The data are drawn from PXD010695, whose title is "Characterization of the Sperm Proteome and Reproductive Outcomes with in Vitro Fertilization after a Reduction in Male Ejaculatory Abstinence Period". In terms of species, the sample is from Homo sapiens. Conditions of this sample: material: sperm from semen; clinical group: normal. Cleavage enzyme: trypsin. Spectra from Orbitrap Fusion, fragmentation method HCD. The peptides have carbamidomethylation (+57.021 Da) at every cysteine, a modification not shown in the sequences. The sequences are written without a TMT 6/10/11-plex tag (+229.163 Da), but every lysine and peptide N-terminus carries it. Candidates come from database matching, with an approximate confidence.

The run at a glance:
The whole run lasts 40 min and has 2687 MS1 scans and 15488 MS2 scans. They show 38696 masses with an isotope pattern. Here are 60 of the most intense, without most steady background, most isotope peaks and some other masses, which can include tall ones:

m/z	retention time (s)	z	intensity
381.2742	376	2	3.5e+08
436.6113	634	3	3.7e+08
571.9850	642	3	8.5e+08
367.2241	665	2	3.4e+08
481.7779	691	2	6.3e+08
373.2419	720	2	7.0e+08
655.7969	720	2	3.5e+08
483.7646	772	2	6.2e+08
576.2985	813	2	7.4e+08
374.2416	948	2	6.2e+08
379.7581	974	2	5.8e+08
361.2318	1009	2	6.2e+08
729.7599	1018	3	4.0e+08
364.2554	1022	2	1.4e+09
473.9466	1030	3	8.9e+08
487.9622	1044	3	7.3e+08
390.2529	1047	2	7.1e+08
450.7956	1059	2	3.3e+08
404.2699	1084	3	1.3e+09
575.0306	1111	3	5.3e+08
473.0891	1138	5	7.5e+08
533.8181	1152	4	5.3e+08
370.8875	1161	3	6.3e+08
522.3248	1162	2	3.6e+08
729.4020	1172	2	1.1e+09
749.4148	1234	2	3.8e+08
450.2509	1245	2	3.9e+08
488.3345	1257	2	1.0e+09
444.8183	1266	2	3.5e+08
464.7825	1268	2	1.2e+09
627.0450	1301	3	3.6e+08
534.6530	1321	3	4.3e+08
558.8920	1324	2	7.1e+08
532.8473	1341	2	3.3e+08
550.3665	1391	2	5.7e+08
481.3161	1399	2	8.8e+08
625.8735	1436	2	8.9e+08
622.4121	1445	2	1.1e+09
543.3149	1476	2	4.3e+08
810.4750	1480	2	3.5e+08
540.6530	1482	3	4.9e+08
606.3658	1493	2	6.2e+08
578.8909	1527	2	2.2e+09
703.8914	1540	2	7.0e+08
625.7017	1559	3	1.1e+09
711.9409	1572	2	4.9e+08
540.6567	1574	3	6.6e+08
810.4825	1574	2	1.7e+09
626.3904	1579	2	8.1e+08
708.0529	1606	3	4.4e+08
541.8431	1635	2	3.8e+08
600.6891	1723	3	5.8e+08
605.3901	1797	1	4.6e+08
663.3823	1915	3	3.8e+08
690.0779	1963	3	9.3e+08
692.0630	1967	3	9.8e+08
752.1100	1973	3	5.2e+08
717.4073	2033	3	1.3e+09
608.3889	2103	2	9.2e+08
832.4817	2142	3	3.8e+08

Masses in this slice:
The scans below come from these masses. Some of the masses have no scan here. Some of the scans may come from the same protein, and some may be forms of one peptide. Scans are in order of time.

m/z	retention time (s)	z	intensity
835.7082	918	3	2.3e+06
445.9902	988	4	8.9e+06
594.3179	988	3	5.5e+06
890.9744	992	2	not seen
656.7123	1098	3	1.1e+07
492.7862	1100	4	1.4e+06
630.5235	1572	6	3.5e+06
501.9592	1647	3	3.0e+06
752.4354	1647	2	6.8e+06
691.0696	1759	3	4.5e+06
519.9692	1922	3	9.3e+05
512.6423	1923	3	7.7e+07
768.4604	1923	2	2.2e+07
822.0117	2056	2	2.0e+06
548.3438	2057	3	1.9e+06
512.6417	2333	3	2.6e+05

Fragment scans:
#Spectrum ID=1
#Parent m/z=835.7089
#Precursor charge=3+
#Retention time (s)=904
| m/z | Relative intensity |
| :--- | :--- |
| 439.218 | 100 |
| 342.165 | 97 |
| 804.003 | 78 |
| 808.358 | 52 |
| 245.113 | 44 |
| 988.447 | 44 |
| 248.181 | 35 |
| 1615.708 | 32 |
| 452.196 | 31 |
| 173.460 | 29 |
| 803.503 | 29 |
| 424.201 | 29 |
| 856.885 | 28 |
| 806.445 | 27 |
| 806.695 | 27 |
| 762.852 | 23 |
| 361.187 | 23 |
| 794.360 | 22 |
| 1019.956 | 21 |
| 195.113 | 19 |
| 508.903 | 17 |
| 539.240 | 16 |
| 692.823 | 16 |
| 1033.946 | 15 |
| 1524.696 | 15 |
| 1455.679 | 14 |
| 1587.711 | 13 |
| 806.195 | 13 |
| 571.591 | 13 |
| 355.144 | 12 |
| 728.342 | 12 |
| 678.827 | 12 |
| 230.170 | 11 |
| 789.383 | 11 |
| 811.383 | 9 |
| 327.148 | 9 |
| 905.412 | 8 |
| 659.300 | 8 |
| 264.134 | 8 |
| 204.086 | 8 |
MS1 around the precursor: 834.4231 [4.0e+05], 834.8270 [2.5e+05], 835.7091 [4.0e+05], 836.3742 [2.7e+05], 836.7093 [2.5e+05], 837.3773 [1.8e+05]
Possible sequences: unidentified

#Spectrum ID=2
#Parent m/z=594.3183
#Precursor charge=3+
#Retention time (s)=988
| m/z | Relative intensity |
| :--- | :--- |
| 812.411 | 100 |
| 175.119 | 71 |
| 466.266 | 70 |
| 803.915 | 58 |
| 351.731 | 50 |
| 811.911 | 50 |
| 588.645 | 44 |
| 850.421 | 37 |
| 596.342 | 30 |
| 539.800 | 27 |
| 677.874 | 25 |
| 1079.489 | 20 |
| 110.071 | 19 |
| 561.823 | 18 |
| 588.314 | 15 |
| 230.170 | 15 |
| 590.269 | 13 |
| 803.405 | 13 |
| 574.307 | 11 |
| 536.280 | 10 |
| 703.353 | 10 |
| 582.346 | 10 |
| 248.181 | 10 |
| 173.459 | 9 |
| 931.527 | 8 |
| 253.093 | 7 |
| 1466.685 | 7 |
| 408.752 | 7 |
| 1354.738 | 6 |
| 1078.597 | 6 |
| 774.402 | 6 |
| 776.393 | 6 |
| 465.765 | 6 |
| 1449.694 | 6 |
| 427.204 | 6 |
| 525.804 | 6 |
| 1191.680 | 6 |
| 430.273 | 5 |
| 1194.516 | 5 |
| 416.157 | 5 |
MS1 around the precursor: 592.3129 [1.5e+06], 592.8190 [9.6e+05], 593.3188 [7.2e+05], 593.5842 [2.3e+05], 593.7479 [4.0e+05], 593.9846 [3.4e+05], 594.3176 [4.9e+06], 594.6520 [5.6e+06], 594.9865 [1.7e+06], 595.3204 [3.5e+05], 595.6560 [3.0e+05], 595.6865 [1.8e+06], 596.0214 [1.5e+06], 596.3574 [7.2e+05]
Possible sequences:
* KDNDFIYHDR (99%)
Fragment matches: 110.071 (immonium H); 175.119 (y1); 230.170 (whole tag); 253.093 (int. HD); 351.731 (b2++); 408.752 (b3++); 416.157 (int. YHD); 427.204 (y3); 466.266 (b4++); 539.800 (b5++); 588.314 (precursor-H2O+++); 588.645 (precursor-NH3+++); 590.269 (y4); 596.342 (b6++); 677.874 (b7++); 703.353 (y5); 803.915 (b9++); 850.421 (y6); 931.527 (b4); 1078.597 (b5); 1079.489 (y8); 1191.680 (b6); 1194.516 (y9); 1354.738 (b7)

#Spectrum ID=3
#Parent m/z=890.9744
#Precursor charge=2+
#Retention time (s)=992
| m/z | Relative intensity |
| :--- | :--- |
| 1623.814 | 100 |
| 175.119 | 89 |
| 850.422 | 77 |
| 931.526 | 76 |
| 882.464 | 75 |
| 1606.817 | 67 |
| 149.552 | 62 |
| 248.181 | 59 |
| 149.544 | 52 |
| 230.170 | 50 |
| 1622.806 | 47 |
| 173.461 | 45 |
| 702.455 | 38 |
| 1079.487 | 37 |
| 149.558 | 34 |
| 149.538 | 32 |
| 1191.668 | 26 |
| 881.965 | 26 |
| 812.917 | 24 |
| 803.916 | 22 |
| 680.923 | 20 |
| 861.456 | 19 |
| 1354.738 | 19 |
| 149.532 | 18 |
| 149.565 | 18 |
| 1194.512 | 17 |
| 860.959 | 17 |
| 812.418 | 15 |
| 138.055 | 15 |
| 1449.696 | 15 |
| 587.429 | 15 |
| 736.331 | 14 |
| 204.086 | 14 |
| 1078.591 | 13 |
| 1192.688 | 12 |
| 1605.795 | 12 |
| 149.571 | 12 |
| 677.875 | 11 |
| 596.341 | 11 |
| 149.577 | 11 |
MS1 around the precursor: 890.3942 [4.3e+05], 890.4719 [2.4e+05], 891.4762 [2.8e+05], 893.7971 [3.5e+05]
The same neutral mass as scan 2, at another charge and at about the same time. The peaks in common include scan 2's b6++, b7, b7++, b9++, y1, y6, y8 and y9.
Possible sequences:
* KDNDFIYHDR (99%)
Fragment matches: 175.119 (y1); 230.170 (whole tag); 587.429 (b1); 596.341 (b6++); 677.875 (b7++); 702.455 (b2); 803.916 (b9++); 850.422 (y6); 881.965 (precursor-H2O++); 882.464 (precursor-NH3++); 931.526 (b4); 1078.591 (b5); 1079.487 (y8); 1191.668 (b6); 1194.512 (y9); 1354.738 (b7); 1606.817 (b9)

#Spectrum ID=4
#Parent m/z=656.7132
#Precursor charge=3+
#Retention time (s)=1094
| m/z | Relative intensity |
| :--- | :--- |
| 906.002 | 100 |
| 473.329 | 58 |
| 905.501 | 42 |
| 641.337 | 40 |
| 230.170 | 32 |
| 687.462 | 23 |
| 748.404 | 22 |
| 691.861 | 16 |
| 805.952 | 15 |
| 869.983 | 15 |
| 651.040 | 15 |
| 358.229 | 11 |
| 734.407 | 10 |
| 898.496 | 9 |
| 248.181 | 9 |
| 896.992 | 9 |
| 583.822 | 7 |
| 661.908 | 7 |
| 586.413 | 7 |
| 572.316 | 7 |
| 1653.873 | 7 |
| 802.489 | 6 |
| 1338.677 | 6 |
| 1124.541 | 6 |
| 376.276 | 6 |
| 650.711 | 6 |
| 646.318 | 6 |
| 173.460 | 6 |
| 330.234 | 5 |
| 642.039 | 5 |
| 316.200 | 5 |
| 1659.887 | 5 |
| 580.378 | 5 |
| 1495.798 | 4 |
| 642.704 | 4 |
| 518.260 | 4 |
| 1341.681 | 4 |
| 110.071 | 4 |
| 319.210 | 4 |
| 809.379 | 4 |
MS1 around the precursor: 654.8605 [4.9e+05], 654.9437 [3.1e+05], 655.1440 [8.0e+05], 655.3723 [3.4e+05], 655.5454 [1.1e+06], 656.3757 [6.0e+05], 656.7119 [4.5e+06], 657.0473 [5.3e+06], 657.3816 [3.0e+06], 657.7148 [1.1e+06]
Possible sequences:
* QCQYKDTLPK (99%)
Fragment matches: 230.170 (whole tag); 330.234 (a1); 358.229 (b1); 376.276 (y1); 473.329 (y2); 518.260 (b2); 580.378 (y6++); 583.822 (b5++); 586.413 (y3); 641.337 (b6++); 646.318 (b3); 650.711 (precursor-H2O+++); 651.040 (precursor-NH3+++); 661.908 (y7++); 687.462 (y4); 691.861 (b7++); 748.404 (b8++); 802.489 (y5); 805.952 (y9++); 809.379 (b4); 1495.798 (b8)

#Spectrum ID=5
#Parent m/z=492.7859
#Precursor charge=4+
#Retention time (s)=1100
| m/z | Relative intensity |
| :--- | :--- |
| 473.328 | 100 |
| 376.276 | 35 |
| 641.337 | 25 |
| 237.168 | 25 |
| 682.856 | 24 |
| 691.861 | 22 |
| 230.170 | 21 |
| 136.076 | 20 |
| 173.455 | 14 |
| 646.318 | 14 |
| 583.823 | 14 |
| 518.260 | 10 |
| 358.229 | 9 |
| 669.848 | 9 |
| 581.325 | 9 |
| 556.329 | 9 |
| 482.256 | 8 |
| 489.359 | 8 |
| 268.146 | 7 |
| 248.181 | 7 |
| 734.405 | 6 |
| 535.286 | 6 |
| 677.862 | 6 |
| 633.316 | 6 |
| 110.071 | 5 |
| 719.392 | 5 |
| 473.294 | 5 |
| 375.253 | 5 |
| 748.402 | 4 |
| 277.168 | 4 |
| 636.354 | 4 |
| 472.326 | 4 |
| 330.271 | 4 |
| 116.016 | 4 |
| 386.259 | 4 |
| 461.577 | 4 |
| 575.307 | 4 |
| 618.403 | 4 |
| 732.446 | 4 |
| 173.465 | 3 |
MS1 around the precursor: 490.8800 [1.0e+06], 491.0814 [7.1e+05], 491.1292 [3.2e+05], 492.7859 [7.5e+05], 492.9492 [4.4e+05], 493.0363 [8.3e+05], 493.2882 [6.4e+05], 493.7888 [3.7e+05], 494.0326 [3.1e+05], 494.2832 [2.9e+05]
The same neutral mass as scan 4, at another charge and at about the same time. The peaks in common include that scan's b2, b3, b5++, b6++, b7++, b8++, y1 and y2.
Possible sequences:
* QCQYKDTLPK (99%)
Fragment matches: 136.076 (immonium Y); 230.170 (whole tag); 237.168 (y2++); 358.229 (b1); 376.276 (y1); 473.294 (int. KD); 473.328 (y2); 518.260 (b2); 575.307 (b5-NH3++); 583.823 (b5++); 636.354 (int. YKD); 641.337 (b6++); 646.318 (b3); 682.856 (b7-H2O++); 691.861 (b7++); 748.402 (b8++)

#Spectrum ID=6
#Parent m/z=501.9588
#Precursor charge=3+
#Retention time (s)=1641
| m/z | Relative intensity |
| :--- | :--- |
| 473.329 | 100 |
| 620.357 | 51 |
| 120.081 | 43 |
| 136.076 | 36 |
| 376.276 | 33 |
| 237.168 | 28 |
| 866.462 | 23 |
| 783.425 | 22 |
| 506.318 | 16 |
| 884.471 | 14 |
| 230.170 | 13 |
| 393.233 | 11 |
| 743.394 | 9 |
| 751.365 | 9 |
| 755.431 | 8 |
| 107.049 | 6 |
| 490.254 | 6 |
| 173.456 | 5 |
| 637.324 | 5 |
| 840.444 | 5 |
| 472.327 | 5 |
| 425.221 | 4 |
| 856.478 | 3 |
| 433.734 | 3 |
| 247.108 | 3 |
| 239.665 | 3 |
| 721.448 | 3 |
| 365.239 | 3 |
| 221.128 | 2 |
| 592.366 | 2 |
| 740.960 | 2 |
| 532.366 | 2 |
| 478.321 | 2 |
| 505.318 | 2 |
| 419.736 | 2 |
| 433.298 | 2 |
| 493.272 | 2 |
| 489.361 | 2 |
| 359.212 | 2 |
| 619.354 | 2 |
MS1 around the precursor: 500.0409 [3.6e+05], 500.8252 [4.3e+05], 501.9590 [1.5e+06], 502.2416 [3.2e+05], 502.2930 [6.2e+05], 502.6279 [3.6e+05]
Possible sequences:
* YINYTFPK (99%)
Fragment matches: 120.081 (immonium F); 136.076 (immonium Y); 230.170 (whole tag); 237.168 (y2++); 365.239 (a1); 376.276 (y1); 393.233 (b1); 473.329 (y2); 478.321 (a2); 506.318 (b2); 592.366 (a3); 620.357 (b3); 721.448 (y4); 755.431 (a4); 783.425 (b4); 856.478 (a5); 866.462 (b5-H2O); 884.471 (b5)

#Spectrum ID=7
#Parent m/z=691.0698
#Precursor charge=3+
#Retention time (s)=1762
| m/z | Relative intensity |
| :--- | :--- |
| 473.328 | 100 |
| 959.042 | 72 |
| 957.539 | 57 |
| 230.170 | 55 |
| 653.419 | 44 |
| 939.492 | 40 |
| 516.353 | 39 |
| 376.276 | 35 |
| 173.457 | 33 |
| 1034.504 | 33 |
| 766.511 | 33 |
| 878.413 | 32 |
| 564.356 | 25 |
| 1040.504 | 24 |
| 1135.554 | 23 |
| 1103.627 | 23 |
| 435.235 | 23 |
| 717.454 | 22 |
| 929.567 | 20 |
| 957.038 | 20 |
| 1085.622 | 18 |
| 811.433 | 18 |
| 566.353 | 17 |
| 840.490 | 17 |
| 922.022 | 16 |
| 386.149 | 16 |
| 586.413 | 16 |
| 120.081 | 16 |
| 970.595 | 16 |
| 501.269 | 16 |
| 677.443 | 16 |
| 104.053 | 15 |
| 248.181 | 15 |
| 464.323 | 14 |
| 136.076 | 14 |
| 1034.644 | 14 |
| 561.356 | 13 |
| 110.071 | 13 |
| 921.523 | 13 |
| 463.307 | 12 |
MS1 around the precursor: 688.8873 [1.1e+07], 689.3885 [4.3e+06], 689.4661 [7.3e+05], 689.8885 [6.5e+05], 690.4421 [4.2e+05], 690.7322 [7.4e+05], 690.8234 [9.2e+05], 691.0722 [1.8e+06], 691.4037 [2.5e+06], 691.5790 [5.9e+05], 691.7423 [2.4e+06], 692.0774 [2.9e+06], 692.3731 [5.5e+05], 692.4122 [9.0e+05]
Possible sequences:
* YFAGWADKIQGK (90%)
Fragment matches: 120.081 (immonium F); 136.076 (immonium Y); 230.170 (whole tag); 376.276 (y1); 516.353 (y5++); 561.356 (y3); 811.433 (b10-NH3++); 1040.504 (b7)
Probably mixed in: QPVVIYSSPGVMLPK, 3+, precursor 691.75. Ions: 473.328 (y2); 586.413 (y3); 653.419 (b4); 717.454 (y4); 929.567 (b6); 970.595 (y7); 1103.627 (b8)

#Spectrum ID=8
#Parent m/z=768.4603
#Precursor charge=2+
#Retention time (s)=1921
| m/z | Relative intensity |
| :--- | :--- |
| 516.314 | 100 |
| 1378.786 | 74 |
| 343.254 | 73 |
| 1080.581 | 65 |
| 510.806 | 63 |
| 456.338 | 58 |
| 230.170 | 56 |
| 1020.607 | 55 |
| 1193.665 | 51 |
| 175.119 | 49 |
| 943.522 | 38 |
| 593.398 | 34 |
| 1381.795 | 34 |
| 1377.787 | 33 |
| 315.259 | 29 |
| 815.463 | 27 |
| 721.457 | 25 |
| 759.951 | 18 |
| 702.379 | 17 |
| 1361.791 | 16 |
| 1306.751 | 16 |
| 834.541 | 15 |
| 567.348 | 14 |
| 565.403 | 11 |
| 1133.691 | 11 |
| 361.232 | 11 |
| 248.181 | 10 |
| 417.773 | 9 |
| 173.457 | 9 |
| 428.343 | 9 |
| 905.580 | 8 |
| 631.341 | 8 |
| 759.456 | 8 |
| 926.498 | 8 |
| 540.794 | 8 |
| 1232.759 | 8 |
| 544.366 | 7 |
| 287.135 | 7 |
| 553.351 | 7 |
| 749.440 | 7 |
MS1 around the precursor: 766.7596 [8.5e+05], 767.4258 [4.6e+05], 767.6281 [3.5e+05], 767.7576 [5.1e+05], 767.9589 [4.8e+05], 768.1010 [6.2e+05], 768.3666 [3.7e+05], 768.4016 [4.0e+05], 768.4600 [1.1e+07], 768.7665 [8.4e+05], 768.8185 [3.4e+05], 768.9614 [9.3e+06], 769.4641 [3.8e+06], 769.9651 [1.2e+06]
Possible sequences:
* LLHQLADLVER (99%)
Fragment matches: 175.119 (y1); 230.170 (whole tag); 287.135 (y2-NH3); 315.259 (a1); 343.254 (b1); 417.773 (b5++); 428.343 (a2); 456.338 (b2); 510.806 (b7++); 516.314 (y4); 540.794 (y9++); 565.403 (a3); 567.348 (b8++); 593.398 (b3); 631.341 (y5); 702.379 (y6); 721.457 (b4); 759.456 (precursor-H2O++); 759.951 (precursor-NH3++); 815.463 (y7); 834.541 (b5); 905.580 (b6); 926.498 (y8-NH3); 943.522 (y8); 1020.607 (b7); 1080.581 (y9); 1133.691 (b8); 1193.665 (y10); 1232.759 (b9); 1361.791 (b10)

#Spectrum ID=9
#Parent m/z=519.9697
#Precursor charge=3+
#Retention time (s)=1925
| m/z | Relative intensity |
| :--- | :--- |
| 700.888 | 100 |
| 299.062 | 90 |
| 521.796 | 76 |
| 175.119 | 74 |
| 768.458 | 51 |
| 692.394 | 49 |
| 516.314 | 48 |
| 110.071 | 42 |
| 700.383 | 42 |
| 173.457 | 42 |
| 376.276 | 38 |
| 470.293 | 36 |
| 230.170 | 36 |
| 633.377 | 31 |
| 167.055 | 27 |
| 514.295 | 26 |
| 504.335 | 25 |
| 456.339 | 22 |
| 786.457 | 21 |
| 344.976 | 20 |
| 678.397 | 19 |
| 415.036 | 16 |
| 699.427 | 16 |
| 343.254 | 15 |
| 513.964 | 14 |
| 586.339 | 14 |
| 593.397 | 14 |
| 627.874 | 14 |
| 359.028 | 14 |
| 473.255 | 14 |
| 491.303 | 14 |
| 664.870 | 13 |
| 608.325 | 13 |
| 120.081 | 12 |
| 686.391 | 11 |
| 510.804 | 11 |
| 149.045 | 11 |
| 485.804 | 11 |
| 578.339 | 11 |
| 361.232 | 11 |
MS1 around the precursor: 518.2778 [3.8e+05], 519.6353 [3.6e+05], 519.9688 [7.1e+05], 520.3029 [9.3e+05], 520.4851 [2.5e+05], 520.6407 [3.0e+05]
Relative to scan 8, the neutral mass is about 21.98 Da heavier. Recurring here: scan 8's b1, b2, b3, y1 and y4. Moved by the same mass, divided by the ion's charge: that scan's b7++ to 521.796, b8++ to 578.339.
Possible sequences:
* LLHQLADLVER with a sodium ion in place of a proton (+21.982 Da) (unlocalised) (90%)
Fragment matches: 110.071 (immonium H); 175.119 (y1); 230.170 (whole tag); 343.254 (b1); 361.232 (b4++); 456.339 (b2); 513.964 (precursor-H2O+++); 514.295 (precursor-NH3+++); 516.314 (y4); 521.796 (b7++); 578.339 (b8++); 593.397 (b3); 608.325 (y10++); 627.874 (b9++); 692.394 (b10++)

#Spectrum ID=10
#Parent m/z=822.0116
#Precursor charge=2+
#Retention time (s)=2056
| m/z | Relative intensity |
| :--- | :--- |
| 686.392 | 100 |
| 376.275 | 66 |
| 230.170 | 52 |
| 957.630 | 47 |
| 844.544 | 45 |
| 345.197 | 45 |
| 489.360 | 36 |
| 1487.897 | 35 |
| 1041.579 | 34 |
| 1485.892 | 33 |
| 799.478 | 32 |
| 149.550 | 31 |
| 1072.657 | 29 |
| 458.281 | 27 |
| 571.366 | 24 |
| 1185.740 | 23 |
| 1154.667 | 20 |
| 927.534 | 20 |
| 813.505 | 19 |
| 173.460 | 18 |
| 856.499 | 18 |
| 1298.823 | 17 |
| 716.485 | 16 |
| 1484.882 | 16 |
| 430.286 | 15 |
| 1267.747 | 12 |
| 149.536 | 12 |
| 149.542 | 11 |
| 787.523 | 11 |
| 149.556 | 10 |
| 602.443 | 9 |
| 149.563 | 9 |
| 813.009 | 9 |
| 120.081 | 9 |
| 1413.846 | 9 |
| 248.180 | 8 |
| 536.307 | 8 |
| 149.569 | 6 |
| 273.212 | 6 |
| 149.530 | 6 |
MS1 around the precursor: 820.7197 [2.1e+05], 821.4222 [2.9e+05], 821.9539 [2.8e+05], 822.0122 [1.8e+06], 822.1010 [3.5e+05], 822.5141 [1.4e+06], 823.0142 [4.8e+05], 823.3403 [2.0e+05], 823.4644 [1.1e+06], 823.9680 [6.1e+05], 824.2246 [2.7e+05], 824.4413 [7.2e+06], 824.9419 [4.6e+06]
Possible sequences:
* DILDIGANILK (99%)
Fragment matches: 230.170 (whole tag); 345.197 (b1); 376.275 (y1); 430.286 (a2); 458.281 (b2); 489.360 (y2); 571.366 (b3); 602.443 (y3); 686.392 (b4); 716.485 (y4); 787.523 (y5); 799.478 (b5); 813.009 (precursor-H2O++); 813.505 (precursor-NH3++); 844.544 (y6); 856.499 (b6); 927.534 (b7); 957.630 (y7); 1041.579 (b8); 1072.657 (y8); 1154.667 (b9); 1185.740 (y9); 1267.747 (b10); 1298.823 (y10)

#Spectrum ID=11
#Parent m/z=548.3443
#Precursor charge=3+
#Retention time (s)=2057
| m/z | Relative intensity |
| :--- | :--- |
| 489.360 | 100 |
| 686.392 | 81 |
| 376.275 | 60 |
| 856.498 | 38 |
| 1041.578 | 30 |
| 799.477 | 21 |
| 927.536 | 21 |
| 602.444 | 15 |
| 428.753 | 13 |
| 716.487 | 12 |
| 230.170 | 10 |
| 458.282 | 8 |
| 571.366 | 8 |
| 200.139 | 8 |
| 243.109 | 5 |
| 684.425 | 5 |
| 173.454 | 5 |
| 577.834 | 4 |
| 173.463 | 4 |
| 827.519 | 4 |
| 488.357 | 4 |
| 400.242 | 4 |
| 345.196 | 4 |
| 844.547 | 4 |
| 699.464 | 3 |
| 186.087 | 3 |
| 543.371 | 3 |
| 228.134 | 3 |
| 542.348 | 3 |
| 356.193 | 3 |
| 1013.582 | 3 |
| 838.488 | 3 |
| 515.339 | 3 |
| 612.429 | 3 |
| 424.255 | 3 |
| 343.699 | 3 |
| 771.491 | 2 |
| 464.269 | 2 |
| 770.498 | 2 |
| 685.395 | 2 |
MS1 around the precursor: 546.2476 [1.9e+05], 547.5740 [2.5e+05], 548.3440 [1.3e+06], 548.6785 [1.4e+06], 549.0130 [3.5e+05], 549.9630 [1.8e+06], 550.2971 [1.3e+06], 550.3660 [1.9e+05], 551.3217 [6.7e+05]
Same neutral mass as scan 10, at another charge and at about the same time. The peaks in common include that scan's b6, b7, b8, y1, y2, y3, y4 and y6.
Possible sequences:
* DILDIGANILK (99%)
Fragment matches: 186.087 (int. AN); 200.139 (int. NI-CO); 228.134 (int. NI); 230.170 (whole tag); 243.109 (int. GAN); 345.196 (b1); 356.193 (int. IGAN); 376.275 (y1); 458.282 (b2); 489.360 (y2); 543.371 (a3); 571.366 (b3); 602.444 (y3); 686.392 (b4); 699.464 (y4-NH3); 716.487 (y4); 770.498 (y5-NH3); 799.477 (b5); 827.519 (y6-NH3); 838.488 (b6-H2O); 844.547 (y6); 856.498 (b6); 927.536 (b7); 1013.582 (a8); 1041.578 (b8)

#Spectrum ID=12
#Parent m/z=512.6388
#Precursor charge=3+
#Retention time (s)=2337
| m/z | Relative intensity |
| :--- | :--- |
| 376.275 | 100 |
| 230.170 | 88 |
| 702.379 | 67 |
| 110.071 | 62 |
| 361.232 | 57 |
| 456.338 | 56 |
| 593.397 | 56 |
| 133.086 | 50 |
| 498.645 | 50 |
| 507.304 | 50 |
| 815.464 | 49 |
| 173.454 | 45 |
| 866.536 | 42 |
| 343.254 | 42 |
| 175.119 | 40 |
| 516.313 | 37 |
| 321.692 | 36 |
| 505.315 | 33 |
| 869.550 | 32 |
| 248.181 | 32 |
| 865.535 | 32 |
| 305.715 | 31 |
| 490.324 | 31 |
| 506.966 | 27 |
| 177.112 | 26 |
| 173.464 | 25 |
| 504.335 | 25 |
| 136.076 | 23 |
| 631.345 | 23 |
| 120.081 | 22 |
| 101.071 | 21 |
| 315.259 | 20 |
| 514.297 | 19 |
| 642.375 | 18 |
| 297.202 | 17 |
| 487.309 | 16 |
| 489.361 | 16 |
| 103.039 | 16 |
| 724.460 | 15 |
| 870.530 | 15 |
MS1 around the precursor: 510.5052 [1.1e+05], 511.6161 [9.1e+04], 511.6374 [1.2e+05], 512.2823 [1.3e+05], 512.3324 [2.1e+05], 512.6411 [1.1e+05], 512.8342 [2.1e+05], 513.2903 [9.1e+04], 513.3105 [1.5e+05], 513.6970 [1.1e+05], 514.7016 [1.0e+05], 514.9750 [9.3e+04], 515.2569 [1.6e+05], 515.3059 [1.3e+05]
Same neutral mass as scan 8, at another charge, but 7 min later. The peaks in common include that scan's b1, b2, b3, y1, y4, y5, y6 and y7.
Possible sequences:
* LLHQLADLVER (90%)
Fragment matches: 101.071 (immonium Q); 110.071 (immonium H); 175.119 (y1); 230.170 (whole tag); 297.202 (b3++); 315.259 (a1); 343.254 (b1); 361.232 (b4++); 456.338 (b2); 506.966 (precursor-NH3+++); 516.313 (y4); 593.397 (b3); 631.345 (y5); 702.379 (y6); 815.464 (y7)

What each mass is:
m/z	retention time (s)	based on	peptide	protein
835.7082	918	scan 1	not assigned	-
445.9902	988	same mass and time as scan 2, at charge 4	KDNDFIYHDR	PDCD6IP
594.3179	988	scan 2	KDNDFIYHDR	PDCD6IP
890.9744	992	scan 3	KDNDFIYHDR	PDCD6IP
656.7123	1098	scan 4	QCQYKDTLPK	PDCD6IP
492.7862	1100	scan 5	QCQYKDTLPK	PDCD6IP
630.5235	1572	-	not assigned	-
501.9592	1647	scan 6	YINYTFPK	C6orf163
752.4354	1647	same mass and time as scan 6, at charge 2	YINYTFPK	C6orf163
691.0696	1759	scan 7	YFAGWADKIQGK	ALDH1A3
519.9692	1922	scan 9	LLHQLADLVER with a sodium ion in place of a proton (+21.982 Da); the site is not settled	ALDH1A3
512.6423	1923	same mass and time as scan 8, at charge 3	LLHQLADLVER	ALDH1A3
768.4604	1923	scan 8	LLHQLADLVER	ALDH1A3
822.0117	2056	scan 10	DILDIGANILK	C6orf163
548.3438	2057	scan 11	DILDIGANILK	C6orf163
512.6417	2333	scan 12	LLHQLADLVER	ALDH1A3

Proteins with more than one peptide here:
- Scans 2, 3, 4 and 5: 2 peptides of Programmed cell death 6-interacting protein (PDCD6IP, Q8WUM4). These scans cover residues 230-239 and 313-322 of its 868 residues.
- Scans 6, 10 and 11: 2 peptides of Uncharacterized protein C6orf163 (C6orf163, Q5TEZ5). These scans cover residues 47-57 and 292-299 of its 329 residues.
- Scans 7, 8, 9 and 12: 2 peptides of Retinaldehyde dehydrogenase 3 (ALDH1A3, P47895). These scans cover residues 99-109 and 143-154 of its 512 residues.